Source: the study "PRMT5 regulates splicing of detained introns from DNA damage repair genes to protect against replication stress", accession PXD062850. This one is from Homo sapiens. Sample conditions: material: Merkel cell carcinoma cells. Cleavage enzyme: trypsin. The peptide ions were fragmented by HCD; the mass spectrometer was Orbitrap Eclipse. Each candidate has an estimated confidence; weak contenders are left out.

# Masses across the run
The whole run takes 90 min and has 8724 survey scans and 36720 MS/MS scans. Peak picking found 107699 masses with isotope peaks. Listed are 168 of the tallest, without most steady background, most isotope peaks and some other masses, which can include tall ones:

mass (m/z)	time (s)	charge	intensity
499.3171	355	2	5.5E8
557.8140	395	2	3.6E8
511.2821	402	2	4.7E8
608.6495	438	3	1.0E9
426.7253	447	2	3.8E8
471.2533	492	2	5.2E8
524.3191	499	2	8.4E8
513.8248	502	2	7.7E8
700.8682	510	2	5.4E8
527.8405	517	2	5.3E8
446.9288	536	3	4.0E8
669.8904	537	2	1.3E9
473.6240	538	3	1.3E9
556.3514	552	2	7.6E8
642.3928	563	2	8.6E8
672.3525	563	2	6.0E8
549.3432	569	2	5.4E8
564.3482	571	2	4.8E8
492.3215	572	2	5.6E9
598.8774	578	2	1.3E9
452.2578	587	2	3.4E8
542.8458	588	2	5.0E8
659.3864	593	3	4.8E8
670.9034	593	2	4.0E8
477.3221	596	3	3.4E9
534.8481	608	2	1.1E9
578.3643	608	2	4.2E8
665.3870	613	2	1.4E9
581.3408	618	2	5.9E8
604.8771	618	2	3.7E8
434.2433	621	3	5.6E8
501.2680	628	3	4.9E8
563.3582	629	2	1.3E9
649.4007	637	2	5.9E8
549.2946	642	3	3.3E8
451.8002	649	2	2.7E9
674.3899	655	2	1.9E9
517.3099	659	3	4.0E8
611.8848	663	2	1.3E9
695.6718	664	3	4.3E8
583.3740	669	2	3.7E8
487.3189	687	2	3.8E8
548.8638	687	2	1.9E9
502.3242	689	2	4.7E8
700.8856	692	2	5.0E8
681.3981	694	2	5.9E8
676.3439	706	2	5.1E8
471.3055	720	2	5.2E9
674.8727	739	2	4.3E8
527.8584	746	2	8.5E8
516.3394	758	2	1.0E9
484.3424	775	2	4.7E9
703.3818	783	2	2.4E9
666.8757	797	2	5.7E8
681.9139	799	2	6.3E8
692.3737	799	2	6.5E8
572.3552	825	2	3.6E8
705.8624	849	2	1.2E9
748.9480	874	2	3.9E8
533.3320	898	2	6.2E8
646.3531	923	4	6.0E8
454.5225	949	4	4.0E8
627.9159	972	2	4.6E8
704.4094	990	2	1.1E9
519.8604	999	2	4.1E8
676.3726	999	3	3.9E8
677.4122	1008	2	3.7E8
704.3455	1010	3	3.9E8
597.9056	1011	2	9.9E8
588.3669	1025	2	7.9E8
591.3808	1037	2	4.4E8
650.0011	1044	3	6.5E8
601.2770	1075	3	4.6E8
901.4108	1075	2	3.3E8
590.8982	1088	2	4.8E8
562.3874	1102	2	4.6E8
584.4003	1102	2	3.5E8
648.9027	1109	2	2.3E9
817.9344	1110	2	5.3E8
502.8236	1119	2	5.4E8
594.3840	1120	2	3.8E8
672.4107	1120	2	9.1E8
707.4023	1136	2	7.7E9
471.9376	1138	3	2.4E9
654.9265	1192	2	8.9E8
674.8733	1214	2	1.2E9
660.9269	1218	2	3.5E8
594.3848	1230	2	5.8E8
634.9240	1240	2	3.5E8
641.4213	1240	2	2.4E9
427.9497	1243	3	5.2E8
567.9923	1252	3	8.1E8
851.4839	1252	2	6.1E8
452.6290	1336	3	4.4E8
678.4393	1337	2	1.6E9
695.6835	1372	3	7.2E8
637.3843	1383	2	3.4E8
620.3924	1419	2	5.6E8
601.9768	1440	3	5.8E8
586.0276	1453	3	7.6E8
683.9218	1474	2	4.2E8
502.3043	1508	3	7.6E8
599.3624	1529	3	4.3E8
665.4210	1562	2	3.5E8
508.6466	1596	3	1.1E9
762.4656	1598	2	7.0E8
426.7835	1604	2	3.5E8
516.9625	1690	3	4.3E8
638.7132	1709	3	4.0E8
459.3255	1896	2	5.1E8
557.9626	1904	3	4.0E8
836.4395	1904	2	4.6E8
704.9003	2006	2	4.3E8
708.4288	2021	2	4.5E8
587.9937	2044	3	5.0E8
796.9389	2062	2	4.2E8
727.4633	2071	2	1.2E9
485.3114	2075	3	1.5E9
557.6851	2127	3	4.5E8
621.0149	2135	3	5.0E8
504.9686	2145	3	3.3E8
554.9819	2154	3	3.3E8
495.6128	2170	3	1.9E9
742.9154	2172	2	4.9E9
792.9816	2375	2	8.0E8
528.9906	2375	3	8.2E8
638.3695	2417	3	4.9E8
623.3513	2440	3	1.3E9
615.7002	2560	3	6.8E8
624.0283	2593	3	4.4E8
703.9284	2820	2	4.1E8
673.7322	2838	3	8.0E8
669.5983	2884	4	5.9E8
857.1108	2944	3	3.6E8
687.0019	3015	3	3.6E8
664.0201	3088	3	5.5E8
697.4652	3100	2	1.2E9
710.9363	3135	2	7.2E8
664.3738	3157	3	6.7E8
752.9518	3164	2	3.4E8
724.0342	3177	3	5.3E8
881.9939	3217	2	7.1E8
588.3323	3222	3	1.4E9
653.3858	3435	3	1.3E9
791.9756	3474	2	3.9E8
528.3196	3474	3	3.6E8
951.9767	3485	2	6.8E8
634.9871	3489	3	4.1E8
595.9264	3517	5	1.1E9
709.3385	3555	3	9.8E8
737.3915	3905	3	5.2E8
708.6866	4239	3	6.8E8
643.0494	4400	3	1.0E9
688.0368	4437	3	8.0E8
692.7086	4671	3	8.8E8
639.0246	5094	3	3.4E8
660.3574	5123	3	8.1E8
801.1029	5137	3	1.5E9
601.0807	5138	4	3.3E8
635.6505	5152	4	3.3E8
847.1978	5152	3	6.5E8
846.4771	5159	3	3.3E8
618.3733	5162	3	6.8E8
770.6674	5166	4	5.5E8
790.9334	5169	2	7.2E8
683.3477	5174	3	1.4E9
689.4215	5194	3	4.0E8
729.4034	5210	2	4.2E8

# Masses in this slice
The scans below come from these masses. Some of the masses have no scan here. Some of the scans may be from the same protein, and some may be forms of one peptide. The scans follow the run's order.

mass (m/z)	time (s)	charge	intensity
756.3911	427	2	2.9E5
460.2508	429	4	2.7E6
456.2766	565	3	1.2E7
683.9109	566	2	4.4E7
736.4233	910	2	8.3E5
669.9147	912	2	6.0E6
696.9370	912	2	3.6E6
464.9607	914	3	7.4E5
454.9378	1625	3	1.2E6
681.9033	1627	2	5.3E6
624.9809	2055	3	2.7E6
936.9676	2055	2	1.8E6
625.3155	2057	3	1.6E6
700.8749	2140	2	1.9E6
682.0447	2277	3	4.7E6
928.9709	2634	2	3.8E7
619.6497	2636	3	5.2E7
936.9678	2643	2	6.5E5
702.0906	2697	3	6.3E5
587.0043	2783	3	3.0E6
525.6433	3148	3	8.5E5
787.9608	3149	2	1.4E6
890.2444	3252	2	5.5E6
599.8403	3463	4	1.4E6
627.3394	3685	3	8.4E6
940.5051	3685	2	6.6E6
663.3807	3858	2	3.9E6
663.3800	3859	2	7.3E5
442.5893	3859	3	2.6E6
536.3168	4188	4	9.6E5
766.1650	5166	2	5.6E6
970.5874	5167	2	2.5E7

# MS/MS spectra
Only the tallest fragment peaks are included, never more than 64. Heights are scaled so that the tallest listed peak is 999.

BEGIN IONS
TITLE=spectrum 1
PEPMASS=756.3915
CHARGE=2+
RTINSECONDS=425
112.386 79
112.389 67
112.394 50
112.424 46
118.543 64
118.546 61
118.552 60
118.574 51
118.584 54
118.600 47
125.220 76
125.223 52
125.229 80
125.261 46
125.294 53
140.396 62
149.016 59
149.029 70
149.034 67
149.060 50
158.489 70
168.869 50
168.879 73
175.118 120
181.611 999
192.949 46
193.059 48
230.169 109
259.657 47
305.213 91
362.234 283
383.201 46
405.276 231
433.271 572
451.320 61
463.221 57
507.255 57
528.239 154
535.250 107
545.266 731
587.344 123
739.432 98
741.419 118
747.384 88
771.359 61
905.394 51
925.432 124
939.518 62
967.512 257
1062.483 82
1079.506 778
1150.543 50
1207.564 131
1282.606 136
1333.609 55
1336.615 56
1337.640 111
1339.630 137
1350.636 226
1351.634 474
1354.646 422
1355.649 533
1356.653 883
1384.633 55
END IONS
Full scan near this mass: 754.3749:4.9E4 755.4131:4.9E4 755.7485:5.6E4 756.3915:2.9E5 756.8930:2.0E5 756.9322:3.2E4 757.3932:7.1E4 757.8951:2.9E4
Peaks accounted for: y1 (175.12), y5 (545.27), y7 (771.36), y9 (925.43), y9++ (463.22), y11 (1079.51), y12 (1150.54), b1 (362.23), b2 (433.27), b4 (587.34), b6 (741.42), b8 (967.51), y5-NH3 (528.24), y11-NH3 (1062.48), a2 (405.28), a8 (939.52), p-H2O++ (747.38), internal PGPGPE (535.25), tag ion (305.21)
Candidates, best first:
1) (tmtpro)-GAPGPGPEPGSER (99%)
Protein: Serine/arginine repetitive matrix protein 3 (SRRM3, A6NNA2)

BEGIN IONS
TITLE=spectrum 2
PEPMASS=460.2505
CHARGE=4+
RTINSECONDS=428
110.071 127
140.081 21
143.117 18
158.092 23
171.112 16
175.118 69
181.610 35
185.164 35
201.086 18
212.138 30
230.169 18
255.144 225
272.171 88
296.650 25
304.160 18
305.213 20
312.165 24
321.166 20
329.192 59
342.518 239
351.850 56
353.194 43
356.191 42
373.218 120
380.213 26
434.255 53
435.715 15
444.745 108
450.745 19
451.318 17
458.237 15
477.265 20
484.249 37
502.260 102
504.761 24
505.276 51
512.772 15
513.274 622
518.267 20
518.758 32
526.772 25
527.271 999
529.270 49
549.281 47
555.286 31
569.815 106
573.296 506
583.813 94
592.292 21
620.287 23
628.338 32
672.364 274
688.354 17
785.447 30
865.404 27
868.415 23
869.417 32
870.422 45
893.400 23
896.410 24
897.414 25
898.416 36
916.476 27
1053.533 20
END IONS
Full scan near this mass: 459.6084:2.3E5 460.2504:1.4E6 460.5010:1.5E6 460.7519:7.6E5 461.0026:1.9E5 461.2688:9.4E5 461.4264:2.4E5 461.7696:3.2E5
Peaks accounted for: y1 (175.12), y2 (272.17), y3 (373.22), y4 (502.26), y5 (573.30), y6 (672.36), y7 (785.45), b1 (434.26), b2 (549.28), b3++ (353.19), b6 (916.48), b7 (1053.53), b7++ (527.27), b7+++ (351.85), b8++ (583.81), y1-NH3 (158.09), y2-NH3 (255.14), y3-NH3 (356.19), y4-H2O (484.25), b3-NH3 (688.35), b7-H2O++ (518.27), b7-NH3++ (518.76), internal VA-CO (143.12), internal VA (171.11), internal AE (201.09), H immonium (110.07), tag ion (305.21)
Candidates, best first:
1) (tmtpro)-EDRPGGHIVAETPR (99%)
Protein: Serine/arginine repetitive matrix protein 3 (SRRM3, A6NNA2)

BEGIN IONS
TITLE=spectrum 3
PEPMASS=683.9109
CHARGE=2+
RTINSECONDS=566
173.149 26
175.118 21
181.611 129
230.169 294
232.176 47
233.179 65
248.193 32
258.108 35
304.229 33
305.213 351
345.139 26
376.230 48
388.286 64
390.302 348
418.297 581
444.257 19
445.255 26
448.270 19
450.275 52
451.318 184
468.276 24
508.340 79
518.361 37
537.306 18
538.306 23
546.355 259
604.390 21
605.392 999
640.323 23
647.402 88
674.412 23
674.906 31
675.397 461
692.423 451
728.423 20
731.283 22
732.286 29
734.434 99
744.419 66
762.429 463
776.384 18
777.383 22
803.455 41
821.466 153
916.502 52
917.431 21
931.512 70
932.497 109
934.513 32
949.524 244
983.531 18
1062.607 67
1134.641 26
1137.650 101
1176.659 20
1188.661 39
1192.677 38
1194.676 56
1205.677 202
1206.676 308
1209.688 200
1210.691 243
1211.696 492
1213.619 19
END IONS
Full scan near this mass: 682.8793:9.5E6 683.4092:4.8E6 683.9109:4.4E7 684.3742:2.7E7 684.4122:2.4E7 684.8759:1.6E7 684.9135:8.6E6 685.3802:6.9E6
Peaks accounted for: y1 (451.32), y2 (508.34), y3 (605.39), y4 (692.42), y5 (821.47), y6 (949.52), b1 (418.30), b2 (546.36), b3 (675.40), b4 (762.43), b6 (916.50), y4-H2O (674.41), y5-H2O (803.46), y6-H2O (931.51), y6-NH3 (932.50), b4-H2O (744.42), a1 (390.30), a2 (518.36), a3 (647.40), a4 (734.43), p-H2O++ (674.91), internal QE (258.11), internal QES (345.14), tag ion (305.21)
Candidates, best first:
1) (tmtpro)-IQESPGK(tmtpro) (99%)
Protein: DNA replication licensing factor MCM2 (MCM2, P49736)

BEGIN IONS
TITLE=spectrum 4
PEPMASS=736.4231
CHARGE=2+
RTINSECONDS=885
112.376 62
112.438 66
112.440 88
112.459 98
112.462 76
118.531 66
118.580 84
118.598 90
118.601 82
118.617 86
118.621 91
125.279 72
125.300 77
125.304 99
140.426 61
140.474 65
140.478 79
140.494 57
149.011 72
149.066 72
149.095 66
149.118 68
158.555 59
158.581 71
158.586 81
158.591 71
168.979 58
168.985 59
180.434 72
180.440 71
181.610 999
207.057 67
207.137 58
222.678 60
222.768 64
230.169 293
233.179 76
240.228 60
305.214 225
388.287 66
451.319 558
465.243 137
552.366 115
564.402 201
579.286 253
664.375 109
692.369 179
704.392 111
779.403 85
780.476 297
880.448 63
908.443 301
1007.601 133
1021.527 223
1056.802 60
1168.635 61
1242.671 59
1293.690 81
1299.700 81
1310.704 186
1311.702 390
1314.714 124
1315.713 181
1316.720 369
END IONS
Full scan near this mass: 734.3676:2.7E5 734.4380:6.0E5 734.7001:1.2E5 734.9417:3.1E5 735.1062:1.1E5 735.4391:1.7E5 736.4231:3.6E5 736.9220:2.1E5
Peaks accounted for: y1 (451.32), y2 (564.40), y4 (780.48), y6 (1007.60), b1 (465.24), b2 (579.29), b3 (692.37), b4 (779.40), b5 (908.44), b6 (1021.53), a3 (664.38), a5 (880.45), tag ion (305.21)
Candidates, best first:
1) (tmtpro)-C(cam)NISEIK(tmtpro) (99%)
Protein: Intermembrane lipid transfer protein VPS13A (VPS13A, Q96RL7)

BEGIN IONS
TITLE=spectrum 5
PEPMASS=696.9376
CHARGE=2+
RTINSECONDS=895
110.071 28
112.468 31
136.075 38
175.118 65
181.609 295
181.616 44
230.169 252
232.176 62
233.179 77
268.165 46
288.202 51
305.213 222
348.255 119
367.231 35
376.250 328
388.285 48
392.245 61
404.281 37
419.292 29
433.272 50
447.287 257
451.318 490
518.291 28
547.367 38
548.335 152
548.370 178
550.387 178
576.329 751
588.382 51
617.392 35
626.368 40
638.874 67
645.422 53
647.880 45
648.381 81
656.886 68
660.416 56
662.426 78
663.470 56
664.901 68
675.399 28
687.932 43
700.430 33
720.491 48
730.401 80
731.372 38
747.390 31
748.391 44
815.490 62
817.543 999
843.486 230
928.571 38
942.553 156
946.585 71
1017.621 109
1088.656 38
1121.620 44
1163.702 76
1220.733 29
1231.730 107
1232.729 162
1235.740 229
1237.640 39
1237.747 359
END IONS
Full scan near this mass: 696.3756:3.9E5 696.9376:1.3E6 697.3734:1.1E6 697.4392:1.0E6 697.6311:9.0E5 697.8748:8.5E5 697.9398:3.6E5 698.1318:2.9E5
Peaks accounted for: y1 (451.32), y2 (550.39), y3 (663.47), y4 (720.49), y5 (817.54), y6 (946.59), y7 (1017.62), b1 (376.25), b2 (447.29), b3 (576.33), b5 (730.40), b6 (843.49), b7 (942.55), y6-H2O (928.57), a1 (348.26), a2 (419.29), a3 (548.34), a6 (815.49), p-H2O++ (687.93), internal PGL (268.17), internal PGLV (367.23), tag ion (305.21)
Candidates, best first:
1) (tmtpro)-AAEPGLVK(tmtpro) (99%)
Protein: Serine/arginine repetitive matrix protein 3 (SRRM3, A6NNA2)

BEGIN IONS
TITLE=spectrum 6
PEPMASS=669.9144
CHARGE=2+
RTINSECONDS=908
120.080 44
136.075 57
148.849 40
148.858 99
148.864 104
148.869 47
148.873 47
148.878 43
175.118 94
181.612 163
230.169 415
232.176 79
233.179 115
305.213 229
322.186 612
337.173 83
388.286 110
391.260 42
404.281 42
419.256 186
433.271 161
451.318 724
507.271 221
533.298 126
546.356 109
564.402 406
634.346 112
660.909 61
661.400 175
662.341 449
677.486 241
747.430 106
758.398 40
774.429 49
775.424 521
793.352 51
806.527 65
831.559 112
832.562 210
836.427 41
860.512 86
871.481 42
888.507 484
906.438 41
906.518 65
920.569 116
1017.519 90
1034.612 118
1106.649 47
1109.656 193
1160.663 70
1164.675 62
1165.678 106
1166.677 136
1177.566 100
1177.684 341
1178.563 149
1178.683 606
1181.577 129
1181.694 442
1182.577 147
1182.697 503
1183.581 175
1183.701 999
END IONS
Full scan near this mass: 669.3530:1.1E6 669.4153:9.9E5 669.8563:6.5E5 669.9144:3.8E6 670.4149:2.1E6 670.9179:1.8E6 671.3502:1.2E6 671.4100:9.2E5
Peaks accounted for: y1 (451.32), y2 (564.40), y3 (677.49), y6 (920.57), b1 (419.26), b4 (662.34), b5 (775.42), b6 (888.51), b5-NH3 (758.40), b6-NH3 (871.48), a1 (391.26), a4 (634.35), a5 (747.43), a6 (860.51), p-H2O++ (660.91), p-NH3++ (661.40), tag ion (305.21)
Candidates, best first:
1) (tmtpro)-NDGALLK(tmtpro) (85%)
2) another sequence or form (15%)
Protein: Intermembrane lipid transfer protein VPS13A (VPS13A, Q96RL7)

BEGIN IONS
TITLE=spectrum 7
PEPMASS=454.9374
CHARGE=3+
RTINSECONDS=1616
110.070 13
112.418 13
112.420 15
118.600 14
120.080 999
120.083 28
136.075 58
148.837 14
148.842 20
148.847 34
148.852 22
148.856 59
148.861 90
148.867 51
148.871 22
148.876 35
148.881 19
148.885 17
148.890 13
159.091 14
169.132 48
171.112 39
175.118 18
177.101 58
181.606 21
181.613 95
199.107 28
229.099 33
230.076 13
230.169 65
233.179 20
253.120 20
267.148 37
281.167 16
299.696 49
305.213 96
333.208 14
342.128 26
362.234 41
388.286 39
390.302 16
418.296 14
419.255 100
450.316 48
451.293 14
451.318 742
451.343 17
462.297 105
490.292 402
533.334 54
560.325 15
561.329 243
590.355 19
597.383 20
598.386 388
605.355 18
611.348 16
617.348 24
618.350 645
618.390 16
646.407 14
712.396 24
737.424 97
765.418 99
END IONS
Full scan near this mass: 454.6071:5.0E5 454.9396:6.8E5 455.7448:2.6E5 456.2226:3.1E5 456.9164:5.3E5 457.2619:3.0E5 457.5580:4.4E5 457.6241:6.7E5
Peaks accounted for: y1 (451.32), y2 (598.39), y2++ (299.70), b1 (362.23), b2 (419.26), b3 (490.29), b4 (561.33), b5 (618.35), b6 (765.42), a3 (462.30), a4 (533.33), a5 (590.36), a6 (737.42), F immonium (120.08), tag ion (305.21)
Candidates, best first:
1) (tmtpro)-GGAAGFFK(tmtpro) (99%)
Protein: Intermembrane lipid transfer protein VPS13A (VPS13A, Q96RL7)

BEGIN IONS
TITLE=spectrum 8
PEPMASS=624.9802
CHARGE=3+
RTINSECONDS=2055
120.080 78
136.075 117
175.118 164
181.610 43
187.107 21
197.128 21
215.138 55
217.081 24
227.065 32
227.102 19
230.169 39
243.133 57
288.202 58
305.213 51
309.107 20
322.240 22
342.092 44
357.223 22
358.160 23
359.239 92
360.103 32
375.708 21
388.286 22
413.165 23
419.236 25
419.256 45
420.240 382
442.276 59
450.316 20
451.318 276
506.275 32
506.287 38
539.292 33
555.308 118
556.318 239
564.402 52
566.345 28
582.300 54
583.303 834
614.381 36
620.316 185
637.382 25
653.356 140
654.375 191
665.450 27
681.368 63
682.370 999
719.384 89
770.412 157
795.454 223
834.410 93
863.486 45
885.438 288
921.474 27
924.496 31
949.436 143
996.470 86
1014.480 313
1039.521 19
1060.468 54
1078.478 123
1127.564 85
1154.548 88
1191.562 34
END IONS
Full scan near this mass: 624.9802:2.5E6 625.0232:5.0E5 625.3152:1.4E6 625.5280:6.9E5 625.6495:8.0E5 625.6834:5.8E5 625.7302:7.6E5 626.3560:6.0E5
Peaks accounted for: y1 (175.12), y2 (288.20), y3 (359.24), y4 (506.28), y5 (620.32), y6 (719.38), y7 (834.41), y8 (949.44), y9 (1078.48), y10 (1191.56), b1 (420.24), b2 (583.30), b3 (682.37), b4 (795.45), b5 (924.50), b6 (1039.52), b7 (1154.55), y4-CH4SO (442.28), y5-CH4SO (556.32), y7-CH4SO (770.41), y8-CH4SO (885.44), y9-CH4SO (1014.48), y9-H2O (1060.47), y10-CH4SO (1127.56), a2 (555.31), a3 (654.38), internal IE-CO (215.14), internal IE (243.13), internal EDD-H2O (342.09), internal IED (358.16), internal EDD (360.10), Y immonium (136.08), tag ion (305.21)
Candidates, best first:
1) (tmtpro)-DYVIEDDVNM(ox)AIR (99%)
Protein: DNA replication licensing factor MCM2 (MCM2, P49736)

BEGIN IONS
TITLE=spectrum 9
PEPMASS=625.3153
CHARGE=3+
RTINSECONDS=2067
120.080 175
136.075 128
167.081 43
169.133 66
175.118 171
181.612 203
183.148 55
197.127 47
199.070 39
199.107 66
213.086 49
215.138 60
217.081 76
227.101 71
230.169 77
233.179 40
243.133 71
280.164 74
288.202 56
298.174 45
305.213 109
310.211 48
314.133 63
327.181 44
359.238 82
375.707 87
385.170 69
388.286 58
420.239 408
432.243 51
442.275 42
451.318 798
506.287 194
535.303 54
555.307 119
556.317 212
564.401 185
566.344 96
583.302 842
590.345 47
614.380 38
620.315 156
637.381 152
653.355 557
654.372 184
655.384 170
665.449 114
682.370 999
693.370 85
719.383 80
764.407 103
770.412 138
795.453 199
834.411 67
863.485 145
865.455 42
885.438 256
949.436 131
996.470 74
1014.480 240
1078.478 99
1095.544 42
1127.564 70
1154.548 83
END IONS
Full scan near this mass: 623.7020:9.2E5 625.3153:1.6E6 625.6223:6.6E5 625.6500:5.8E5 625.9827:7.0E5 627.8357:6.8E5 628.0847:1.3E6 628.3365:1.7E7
Peaks accounted for: y1 (175.12), y2 (288.20), y3 (359.24), y5 (620.32), y6 (719.38), y7 (834.41), y8 (949.44), y9 (1078.48), b1 (420.24), b2 (583.30), b3 (682.37), b4 (795.45), b7 (1154.55), y4-CH4SO (442.28), y5-CH4SO (556.32), y6-CH4SO (655.38), y7-CH4SO (770.41), y8-CH4SO (885.44), y9-CH4SO (1014.48), y10-CH4SO (1127.56), a2 (555.31), a3 (654.37), internal IE-CO (215.14), internal IE (243.13), Y immonium (136.08), tag ion (305.21)
Candidates, best first:
1) (tmtpro)-DYVIEDDVNM(ox)AIR selected as M+1 (99%)
Protein: DNA replication licensing factor MCM2 (MCM2, P49736)

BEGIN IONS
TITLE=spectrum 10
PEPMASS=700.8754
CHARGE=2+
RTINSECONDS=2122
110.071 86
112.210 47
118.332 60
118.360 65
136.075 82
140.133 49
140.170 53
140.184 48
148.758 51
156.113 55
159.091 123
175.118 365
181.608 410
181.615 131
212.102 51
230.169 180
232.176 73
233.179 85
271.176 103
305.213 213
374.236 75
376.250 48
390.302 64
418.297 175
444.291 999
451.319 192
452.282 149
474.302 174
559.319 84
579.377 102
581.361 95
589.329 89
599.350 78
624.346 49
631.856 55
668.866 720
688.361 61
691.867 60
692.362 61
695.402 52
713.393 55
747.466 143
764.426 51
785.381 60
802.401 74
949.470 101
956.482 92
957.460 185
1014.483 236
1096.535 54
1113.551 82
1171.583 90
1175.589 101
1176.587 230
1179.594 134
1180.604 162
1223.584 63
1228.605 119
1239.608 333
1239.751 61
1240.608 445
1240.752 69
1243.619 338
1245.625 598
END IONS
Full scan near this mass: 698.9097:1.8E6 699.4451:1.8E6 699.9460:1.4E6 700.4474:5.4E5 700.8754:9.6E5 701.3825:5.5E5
Peaks accounted for: y1 (175.12), y4 (444.29), y5 (559.32), y6 (688.36), y7 (802.40), y8 (949.47), b1 (452.28), b2 (599.35), b3 (713.39), b5 (957.46), b6 (1014.48), b7 (1113.55), y2-NH3 (271.18), y7-NH3 (785.38), p-H2O++ (691.87), p-NH3++ (692.36), tag ion (305.21)
Candidates, best first:
1) (tmtpro)-FFNEDGVIR (99%)
Protein: Intermembrane lipid transfer protein VPS13A (VPS13A, Q96RL7)

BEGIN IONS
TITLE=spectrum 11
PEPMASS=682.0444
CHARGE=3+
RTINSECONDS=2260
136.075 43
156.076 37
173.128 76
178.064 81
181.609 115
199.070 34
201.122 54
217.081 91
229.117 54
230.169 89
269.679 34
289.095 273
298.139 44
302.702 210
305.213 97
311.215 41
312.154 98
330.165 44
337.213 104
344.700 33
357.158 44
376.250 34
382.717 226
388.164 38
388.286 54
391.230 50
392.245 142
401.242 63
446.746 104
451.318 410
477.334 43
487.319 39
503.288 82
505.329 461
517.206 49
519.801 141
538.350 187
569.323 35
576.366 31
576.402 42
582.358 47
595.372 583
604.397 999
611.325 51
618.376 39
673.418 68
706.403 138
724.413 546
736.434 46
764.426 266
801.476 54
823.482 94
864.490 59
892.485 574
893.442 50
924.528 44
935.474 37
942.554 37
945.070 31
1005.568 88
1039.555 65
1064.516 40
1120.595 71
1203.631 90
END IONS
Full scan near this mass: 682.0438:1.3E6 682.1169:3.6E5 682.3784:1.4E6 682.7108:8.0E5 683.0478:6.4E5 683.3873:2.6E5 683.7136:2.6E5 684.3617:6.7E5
Peaks accounted for: y1 (451.32), y2 (538.35), y2++ (269.68), y3 (595.37), y4 (724.41), y5 (823.48), y6 (924.53), y7 (1039.56), b1 (392.25), b2 (505.33), b3 (604.40), b4 (764.43), b5 (892.49), b6 (1005.57), b7 (1120.60), y4-H2O (706.40), b2-H2O (487.32), b8-H2O (1203.63), a2 (477.33), a3 (576.40), a4 (736.43), a5 (864.49), internal TV-CO (173.13), internal DT-H2O (199.07), internal TV (201.12), internal DT (217.08), internal ID (229.12), internal C(cam)Q (289.10), internal IDT-H2O (312.15), internal IDT (330.17), internal VC(cam)Q (388.16), internal C(cam)QID (517.21), tag ion (305.21)
Candidates, best first:
1) (tmtpro)-SIVC(cam)QIDTVEGSK(tmtpro) (99%)
Protein: Intermembrane lipid transfer protein VPS13A (VPS13A, Q96RL7)

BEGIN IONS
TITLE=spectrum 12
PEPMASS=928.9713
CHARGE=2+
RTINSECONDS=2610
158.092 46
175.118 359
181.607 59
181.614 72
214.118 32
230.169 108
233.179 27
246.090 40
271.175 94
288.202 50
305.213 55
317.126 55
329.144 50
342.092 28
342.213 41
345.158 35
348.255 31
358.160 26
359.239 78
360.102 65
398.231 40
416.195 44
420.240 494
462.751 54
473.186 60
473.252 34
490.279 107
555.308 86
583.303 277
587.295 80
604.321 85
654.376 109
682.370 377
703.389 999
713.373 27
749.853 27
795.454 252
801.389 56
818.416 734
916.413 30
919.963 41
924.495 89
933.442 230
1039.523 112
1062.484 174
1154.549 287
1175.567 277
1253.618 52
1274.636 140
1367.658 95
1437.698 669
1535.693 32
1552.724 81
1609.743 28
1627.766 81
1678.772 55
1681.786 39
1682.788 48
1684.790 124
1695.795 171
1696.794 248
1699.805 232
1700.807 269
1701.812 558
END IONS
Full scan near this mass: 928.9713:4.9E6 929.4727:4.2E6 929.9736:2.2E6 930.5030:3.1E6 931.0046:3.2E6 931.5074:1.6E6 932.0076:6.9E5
Against scan 8, this peptide measures about 15.99 Da lighter. Shared peaks include that scan's b3, b4, b5, b6, b7, y1, y2 and y3. Moved by the same mass: scan 8's y4 to 490.28, y5 to 604.32, y6 to 703.39, y7 to 818.42, y8 to 933.44.
Peaks accounted for: y1 (175.12), y2 (288.20), y3 (359.24), y4 (490.28), y5 (604.32), y6 (703.39), y7 (818.42), y8 (933.44), y9 (1062.48), y10 (1175.57), y11 (1274.64), y12 (1437.70), b1 (420.24), b2 (583.30), b3 (682.37), b4 (795.45), b5 (924.50), b6 (1039.52), b7 (1154.55), b8 (1253.62), b9 (1367.66), y1-NH3 (158.09), y2-NH3 (271.18), y3-NH3 (342.21), y4-NH3 (473.25), y5-NH3 (587.30), y7-NH3 (801.39), y8-NH3 (916.41), a2 (555.31), a3 (654.38), p-H2O++ (919.96), internal VN (214.12), internal NM (246.09), internal NMA (317.13), internal DVN (329.14), internal EDD-H2O (342.09), internal VNM (345.16), internal IED (358.16), internal EDD (360.10), internal VNMA (416.20), internal IEDD (473.19), tag ion (305.21)
Candidates, best first:
1) (tmtpro)-DYVIEDDVNMAIR (99%)
Protein: DNA replication licensing factor MCM2 (MCM2, P49736)

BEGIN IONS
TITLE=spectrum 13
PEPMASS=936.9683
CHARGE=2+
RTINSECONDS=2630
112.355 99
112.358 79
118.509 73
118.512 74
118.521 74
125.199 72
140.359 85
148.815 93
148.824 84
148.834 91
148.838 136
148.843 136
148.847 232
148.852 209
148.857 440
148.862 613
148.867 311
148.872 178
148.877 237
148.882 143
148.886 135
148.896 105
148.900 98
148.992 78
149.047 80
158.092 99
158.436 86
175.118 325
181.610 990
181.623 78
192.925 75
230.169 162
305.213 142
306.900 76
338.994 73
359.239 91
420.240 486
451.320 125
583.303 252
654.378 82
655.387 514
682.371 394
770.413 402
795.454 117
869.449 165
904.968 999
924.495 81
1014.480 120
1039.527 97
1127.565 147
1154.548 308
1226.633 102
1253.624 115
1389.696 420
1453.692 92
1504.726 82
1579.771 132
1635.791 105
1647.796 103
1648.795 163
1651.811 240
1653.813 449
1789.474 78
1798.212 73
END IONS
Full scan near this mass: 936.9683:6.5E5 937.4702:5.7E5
Same neutral mass as scan 8, in a different charge state, but 10 min later. Shared peaks include that scan's b2, b3, b4, b5, b6, b7, y1 and y3.
Peaks accounted for: y1 (175.12), y3 (359.24), y12 (1453.69), b1 (420.24), b2 (583.30), b3 (682.37), b4 (795.45), b5 (924.50), b6 (1039.53), b7 (1154.55), b8 (1253.62), y1-NH3 (158.09), y6-CH4SO (655.39), y7-CH4SO (770.41), y9-CH4SO (1014.48), y10-CH4SO (1127.57), y11-CH4SO (1226.63), y12-CH4SO (1389.70), a3 (654.38), p-CH4SO++ (904.97), tag ion (305.21)
Candidates, best first:
1) (tmtpro)-DYVIEDDVNM(ox)AIR (99%)
Protein: DNA replication licensing factor MCM2 (MCM2, P49736)

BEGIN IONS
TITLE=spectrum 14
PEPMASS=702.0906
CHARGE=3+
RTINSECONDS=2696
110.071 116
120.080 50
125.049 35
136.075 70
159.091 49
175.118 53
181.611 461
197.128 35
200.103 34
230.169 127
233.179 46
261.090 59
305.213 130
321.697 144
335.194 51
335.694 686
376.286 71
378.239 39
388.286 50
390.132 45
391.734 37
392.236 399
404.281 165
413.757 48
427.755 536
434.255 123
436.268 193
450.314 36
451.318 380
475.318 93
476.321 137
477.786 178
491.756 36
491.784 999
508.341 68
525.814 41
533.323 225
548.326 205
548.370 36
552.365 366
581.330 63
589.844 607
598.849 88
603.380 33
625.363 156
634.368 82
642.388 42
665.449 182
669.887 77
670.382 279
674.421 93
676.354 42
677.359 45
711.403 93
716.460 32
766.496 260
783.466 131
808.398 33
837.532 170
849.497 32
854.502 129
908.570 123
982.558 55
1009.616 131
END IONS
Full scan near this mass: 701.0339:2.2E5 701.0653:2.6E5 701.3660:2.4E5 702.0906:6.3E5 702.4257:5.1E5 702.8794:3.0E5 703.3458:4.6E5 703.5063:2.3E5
Peaks accounted for: y1 (451.32), y2 (552.37), y3 (665.45), y4 (766.50), y5 (837.53), y6 (908.57), y7 (1009.62), b1 (434.26), b2 (533.32), b3 (670.38), b3++ (335.69), b4 (783.47), b4++ (392.24), b5 (854.50), b5++ (427.76), b6 (982.56), b6++ (491.78), b7++ (548.33), b8++ (598.85), b9++ (634.37), b10++ (669.89), b8-H2O++ (589.84), b9-H2O++ (625.36), b11-H2O++ (711.40), a3 (642.39), internal AQ (200.10), H immonium (110.07), tag ion (305.21)
Candidates, best first:
1) (tmtpro)-EVHLAQLTAATLTK(tmtpro) (99%)
Protein: Intermembrane lipid transfer protein VPS13A (VPS13A, Q96RL7)

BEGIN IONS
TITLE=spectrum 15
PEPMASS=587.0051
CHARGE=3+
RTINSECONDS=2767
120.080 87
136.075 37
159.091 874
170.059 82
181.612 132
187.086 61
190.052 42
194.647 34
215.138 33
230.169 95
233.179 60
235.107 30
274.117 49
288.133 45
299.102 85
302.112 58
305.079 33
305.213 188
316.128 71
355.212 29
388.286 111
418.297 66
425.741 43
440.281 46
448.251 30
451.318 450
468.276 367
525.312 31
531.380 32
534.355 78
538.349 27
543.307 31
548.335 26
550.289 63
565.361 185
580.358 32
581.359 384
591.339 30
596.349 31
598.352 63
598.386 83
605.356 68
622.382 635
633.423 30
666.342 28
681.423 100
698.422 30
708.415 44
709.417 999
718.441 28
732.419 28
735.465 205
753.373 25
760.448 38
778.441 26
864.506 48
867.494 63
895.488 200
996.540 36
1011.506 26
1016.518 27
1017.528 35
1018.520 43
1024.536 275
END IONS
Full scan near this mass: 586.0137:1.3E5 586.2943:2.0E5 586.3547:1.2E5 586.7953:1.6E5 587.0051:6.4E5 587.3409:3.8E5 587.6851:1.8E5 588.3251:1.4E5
Peaks accounted for: y1 (451.32), y2 (565.36), y3 (622.38), y4 (735.47), y5 (864.51), b1 (468.28), b2 (581.36), b3 (709.42), b4 (895.49), b5 (1024.54), y2-NH3 (548.34), y3-NH3 (605.36), y4-NH3 (718.44), a1 (440.28), a3 (681.42), a5 (996.54), internal WE-CO (288.13), internal WE (316.13), Y immonium (136.08), W immonium (159.09), tag ion (305.21)
Candidates, best first:
1) (tmtpro)-YLQWEIGNK(tmtpro) (99%)
Protein: tRNA methyltransferase 10 homolog C (TRMT10C, Q7L0Y3)

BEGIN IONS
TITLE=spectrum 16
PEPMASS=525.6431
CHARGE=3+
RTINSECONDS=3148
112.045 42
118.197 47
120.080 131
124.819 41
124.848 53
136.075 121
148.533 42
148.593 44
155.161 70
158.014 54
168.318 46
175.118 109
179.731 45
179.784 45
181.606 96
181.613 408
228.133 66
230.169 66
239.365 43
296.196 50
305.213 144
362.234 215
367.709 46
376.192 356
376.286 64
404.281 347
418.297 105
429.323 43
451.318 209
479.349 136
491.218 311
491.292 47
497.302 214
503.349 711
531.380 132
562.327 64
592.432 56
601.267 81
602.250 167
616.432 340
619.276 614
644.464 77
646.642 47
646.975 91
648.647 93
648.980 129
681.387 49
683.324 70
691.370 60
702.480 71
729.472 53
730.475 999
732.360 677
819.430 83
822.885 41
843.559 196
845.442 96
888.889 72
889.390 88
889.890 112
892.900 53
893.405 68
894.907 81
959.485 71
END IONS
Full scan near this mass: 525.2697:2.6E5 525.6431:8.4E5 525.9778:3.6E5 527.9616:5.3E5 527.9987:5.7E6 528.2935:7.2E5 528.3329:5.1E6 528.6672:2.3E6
Peaks accounted for: y1 (175.12), y3 (376.19), y4 (491.22), y5 (619.28), y6 (732.36), y7 (845.44), y8 (959.49), b1 (404.28), b2 (503.35), b3 (616.43), b4 (730.48), b5 (843.56), y5-H2O (601.27), y5-NH3 (602.25), a1 (376.29), a4 (702.48), internal LN (228.13), tag ion (305.21)
Candidates, best first:
1) (tmtpro)-VVLNILQDSNR (99%)
Protein: Cytoskeleton-associated protein 2-like (CKAP2L, Q8IYA6)

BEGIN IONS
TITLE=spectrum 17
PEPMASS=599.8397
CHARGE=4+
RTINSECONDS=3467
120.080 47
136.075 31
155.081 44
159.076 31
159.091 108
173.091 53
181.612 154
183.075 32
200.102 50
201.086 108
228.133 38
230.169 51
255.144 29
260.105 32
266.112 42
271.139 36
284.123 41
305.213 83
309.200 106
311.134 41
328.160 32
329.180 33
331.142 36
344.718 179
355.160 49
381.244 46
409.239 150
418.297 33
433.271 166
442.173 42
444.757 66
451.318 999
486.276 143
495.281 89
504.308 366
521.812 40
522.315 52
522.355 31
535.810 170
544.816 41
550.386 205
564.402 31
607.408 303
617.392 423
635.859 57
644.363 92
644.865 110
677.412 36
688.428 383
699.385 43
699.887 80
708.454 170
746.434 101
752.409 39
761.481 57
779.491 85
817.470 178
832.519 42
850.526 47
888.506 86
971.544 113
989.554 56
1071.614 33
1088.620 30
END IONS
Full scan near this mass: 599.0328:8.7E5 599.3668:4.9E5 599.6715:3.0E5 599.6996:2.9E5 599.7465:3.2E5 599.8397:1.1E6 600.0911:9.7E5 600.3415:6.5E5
Peaks accounted for: y1 (451.32), y2 (550.39), y3 (607.41), y4 (708.45), y5 (779.49), y6 (850.53), b1 (433.27), b2 (504.31), b3 (617.39), b4 (688.43), b5 (817.47), b6 (888.51), b7 (989.55), b8 (1088.62), y5-H2O (761.48), y5-H2O++ (381.24), y6-H2O (832.52), b7-H2O (971.54), internal AT-H2O (155.08), internal TG (159.08), internal AT (173.09), internal AE-H2O (183.08), internal QA (200.10), internal AE (201.09), internal VQ (228.13), internal AGM (260.11), internal QAA (271.14), internal QAAG (328.16), internal TVQ (329.18), internal AAGM (331.14), tag ion (305.21)
Candidates, best first:
1) (tmtpro)-QALAEATVQAAGMAATGVK(tmtpro) (99%)
Protein: Intermembrane lipid transfer protein VPS13A (VPS13A, Q96RL7)

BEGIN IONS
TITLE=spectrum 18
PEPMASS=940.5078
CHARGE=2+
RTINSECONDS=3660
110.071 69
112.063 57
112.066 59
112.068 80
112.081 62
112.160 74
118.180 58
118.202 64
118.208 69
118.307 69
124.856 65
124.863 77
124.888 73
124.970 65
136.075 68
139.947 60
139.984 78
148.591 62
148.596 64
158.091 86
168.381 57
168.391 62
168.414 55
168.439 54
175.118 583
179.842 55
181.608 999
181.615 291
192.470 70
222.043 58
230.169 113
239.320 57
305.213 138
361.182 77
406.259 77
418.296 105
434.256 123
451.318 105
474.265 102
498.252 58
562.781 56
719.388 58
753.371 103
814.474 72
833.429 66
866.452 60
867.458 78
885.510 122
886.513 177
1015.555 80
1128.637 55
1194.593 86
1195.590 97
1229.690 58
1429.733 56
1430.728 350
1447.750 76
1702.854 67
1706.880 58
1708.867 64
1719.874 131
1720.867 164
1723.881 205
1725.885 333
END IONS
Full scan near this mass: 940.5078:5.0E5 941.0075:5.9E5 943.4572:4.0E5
Peaks accounted for: y1 (175.12), y3 (361.18), y4 (474.27), y8 (814.47), y9 (885.51), b1 (434.26), b3 (753.37), b4 (866.45), b8 (1194.59), y1-NH3 (158.09), y13-NH3 (1429.73), a1 (406.26), tag ion (305.21), b8 iso1 (1195.59)
Candidates, best first:
1) (tmtpro)-EW(diox)TLEAGALVLADR (90%)
Protein: DNA replication licensing factor MCM2 (MCM2, P49736)

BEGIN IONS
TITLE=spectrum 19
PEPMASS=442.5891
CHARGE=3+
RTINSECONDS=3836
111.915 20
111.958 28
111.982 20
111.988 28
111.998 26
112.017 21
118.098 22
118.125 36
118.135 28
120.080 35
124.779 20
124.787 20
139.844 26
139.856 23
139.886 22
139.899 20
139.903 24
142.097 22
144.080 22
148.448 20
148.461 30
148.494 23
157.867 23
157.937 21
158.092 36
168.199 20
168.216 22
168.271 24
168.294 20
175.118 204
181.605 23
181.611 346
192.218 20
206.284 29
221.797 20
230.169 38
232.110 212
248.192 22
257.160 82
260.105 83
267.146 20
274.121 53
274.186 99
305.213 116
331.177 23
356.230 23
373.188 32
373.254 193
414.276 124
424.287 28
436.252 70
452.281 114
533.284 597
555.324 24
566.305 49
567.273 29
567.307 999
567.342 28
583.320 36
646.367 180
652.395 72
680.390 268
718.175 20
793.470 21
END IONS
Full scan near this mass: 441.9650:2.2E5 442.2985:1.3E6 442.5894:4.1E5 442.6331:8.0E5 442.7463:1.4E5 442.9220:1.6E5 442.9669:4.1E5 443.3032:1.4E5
Peaks accounted for: y1 (175.12), y2 (274.19), y3 (373.25), y4 (533.28), y4++ (267.15), y5 (646.37), b1 (452.28), b2 (567.31), b3 (680.39), b4 (793.47), y1-NH3 (158.09), y2-NH3 (257.16), y3-NH3 (356.23), a1 (424.29), a3 (652.40), internal C(cam)V-CO (232.11), internal C(cam)V (260.11), internal LC(cam) (274.12), internal LC(cam)V (373.19), F immonium (120.08), tag ion (305.21)
Candidates, best first:
1) (tmtpro)-FDILC(cam)VVR (99%)
Protein: DNA replication licensing factor MCM2 (MCM2, P49736)

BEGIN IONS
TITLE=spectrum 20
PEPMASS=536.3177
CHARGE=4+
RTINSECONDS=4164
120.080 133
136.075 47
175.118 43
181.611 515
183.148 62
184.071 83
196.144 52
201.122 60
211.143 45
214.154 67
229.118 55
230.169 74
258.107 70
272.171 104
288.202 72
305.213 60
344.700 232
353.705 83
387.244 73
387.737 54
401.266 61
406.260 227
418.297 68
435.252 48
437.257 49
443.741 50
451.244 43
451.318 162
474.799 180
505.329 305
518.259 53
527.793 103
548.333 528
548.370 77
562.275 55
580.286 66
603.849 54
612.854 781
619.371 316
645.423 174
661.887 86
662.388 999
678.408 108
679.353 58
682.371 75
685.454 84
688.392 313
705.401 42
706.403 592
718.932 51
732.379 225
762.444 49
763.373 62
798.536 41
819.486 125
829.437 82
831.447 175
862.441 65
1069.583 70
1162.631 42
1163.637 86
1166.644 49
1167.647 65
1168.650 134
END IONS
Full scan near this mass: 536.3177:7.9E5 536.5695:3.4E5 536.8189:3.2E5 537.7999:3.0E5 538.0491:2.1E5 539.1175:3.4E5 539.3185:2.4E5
Peaks accounted for: y1 (451.32), y2 (548.37), y3 (645.42), y4++ (401.27), y5++ (474.80), y6++ (548.33), y7++ (612.85), y8++ (662.39), y9++ (718.93), y10++ (762.44), b1 (406.26), b2 (505.33), b3 (619.37), b4 (706.40), b5 (819.49), y7-H2O++ (603.85), b4-H2O (688.39), a4 (678.41), internal SI (201.12), internal VE (229.12), internal FFR (451.24), internal EFFR (580.29), F immonium (120.08), tag ion (305.21)
Candidates, best first:
1) (tmtpro)-TVNSIVEFFRPPK(tmtpro) (99%)
Protein: Intermembrane lipid transfer protein VPS13A (VPS13A, Q96RL7)

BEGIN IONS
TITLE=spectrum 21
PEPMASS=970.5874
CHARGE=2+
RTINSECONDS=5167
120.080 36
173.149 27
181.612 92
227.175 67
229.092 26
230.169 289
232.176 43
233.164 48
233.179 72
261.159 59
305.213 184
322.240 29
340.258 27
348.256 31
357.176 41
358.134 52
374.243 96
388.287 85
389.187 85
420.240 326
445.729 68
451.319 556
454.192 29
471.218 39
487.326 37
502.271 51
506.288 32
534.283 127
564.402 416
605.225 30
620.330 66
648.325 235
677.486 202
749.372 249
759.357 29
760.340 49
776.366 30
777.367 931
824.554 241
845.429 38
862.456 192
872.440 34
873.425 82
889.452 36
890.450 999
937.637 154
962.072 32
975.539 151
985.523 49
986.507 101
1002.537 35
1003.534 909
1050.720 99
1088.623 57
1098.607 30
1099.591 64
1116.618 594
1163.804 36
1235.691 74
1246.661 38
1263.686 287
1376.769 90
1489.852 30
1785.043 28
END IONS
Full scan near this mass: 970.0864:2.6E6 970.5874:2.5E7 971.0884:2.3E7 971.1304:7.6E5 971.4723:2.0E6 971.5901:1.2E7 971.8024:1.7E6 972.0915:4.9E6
Peaks accounted for: y1 (451.32), y2 (564.40), y3 (677.49), y4 (824.55), y5 (937.64), y6 (1050.72), y7 (1163.80), b1 (420.24), b2 (534.28), b3 (648.33), b4 (777.37), b5 (890.45), b6 (1003.53), b7 (1116.62), b8 (1263.69), b9 (1376.77), b10 (1489.85), b4-H2O (759.36), b4-NH3 (760.34), b5-H2O (872.44), b5-NH3 (873.43), b6-H2O (985.52), b6-NH3 (986.51), b7-H2O (1098.61), b7-NH3 (1099.59), b8-NH3 (1246.66), a2 (506.29), a3 (620.33), a4 (749.37), a5 (862.46), a6 (975.54), a7 (1088.62), a8 (1235.69), p-NH3++ (962.07), internal LL (227.18), internal NN (229.09), internal LF-CO (233.16), internal LF (261.16), internal LLL (340.26), internal NEL (357.18), internal NNE (358.13), internal LLF (374.24), internal NNEL (471.22), internal LLLF (487.33), F immonium (120.08), tag ion (305.21)
Candidates, best first:
1) (tmtpro)-DNNELLLFILK(tmtpro) (99%)
Protein: DNA replication licensing factor MCM2 (MCM2, P49736)

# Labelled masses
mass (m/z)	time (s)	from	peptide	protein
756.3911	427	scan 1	(tmtpro)-GAPGPGPEPGSER	SRRM3
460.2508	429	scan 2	(tmtpro)-EDRPGGHIVAETPR	SRRM3
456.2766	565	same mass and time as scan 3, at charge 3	(tmtpro)-IQESPGK(tmtpro)	MCM2
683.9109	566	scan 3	(tmtpro)-IQESPGK(tmtpro)	MCM2
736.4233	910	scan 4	(tmtpro)-C(cam)NISEIK(tmtpro)	VPS13A
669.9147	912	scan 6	(tmtpro)-NDGALLK(tmtpro)	VPS13A
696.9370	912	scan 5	(tmtpro)-AAEPGLVK(tmtpro)	SRRM3
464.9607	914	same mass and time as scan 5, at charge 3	(tmtpro)-AAEPGLVK(tmtpro)	SRRM3
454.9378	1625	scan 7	(tmtpro)-GGAAGFFK(tmtpro)	VPS13A
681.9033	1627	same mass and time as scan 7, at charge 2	(tmtpro)-GGAAGFFK(tmtpro)	VPS13A
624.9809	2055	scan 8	(tmtpro)-DYVIEDDVNM(ox)AIR	MCM2
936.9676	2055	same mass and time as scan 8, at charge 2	(tmtpro)-DYVIEDDVNM(ox)AIR	MCM2
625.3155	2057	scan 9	(tmtpro)-DYVIEDDVNM(ox)AIR selected as M+1	MCM2
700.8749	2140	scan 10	(tmtpro)-FFNEDGVIR	VPS13A
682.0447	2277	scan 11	(tmtpro)-SIVC(cam)QIDTVEGSK(tmtpro)	VPS13A
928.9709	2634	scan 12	(tmtpro)-DYVIEDDVNMAIR	MCM2
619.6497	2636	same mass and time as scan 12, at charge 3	(tmtpro)-DYVIEDDVNMAIR	MCM2
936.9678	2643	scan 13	(tmtpro)-DYVIEDDVNM(ox)AIR	MCM2
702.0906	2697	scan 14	(tmtpro)-EVHLAQLTAATLTK(tmtpro)	VPS13A
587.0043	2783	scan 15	(tmtpro)-YLQWEIGNK(tmtpro)	TRMT10C
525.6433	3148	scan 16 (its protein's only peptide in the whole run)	(tmtpro)-VVLNILQDSNR	CKAP2L (rests on one peptide)
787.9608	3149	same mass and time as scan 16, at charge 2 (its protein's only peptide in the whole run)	(tmtpro)-VVLNILQDSNR	CKAP2L (rests on one peptide)
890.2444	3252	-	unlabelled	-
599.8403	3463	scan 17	(tmtpro)-QALAEATVQAAGMAATGVK(tmtpro)	VPS13A
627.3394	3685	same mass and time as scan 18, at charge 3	(tmtpro)-EW(diox)TLEAGALVLADR	MCM2
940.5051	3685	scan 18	(tmtpro)-EW(diox)TLEAGALVLADR	MCM2
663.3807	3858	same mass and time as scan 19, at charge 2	(tmtpro)-FDILC(cam)VVR	MCM2
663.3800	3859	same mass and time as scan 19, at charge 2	(tmtpro)-FDILC(cam)VVR	MCM2
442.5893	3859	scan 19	(tmtpro)-FDILC(cam)VVR	MCM2
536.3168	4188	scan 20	(tmtpro)-TVNSIVEFFRPPK(tmtpro)	VPS13A
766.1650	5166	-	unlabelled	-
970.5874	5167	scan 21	(tmtpro)-DNNELLLFILK(tmtpro)	MCM2

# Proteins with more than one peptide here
- Scans 1, 2 and 5: 3 peptides of Serine/arginine repetitive matrix protein 3 (SRRM3, A6NNA2). These scans cover residues 41-48, 105-118 and 437-449 of its 597 residues.
- Scans 3, 8, 9, 12, 13, 18, 19 and 21: 5 peptides of DNA replication licensing factor MCM2 (MCM2, P49736). These scans cover residues 378-384, 568-581, 657-664, 784-796 and 827-837 of its 904 residues.
- Scans 4, 6, 7, 10, 11, 14, 17 and 20: 8 peptides of Intermembrane lipid transfer protein VPS13A (VPS13A, Q96RL7). These scans cover residues 597-623, 1070-1076, 1180-1198, 1976-1988, 2058-2064, 2989-2996 and 3041-3049 of its 3174 residues.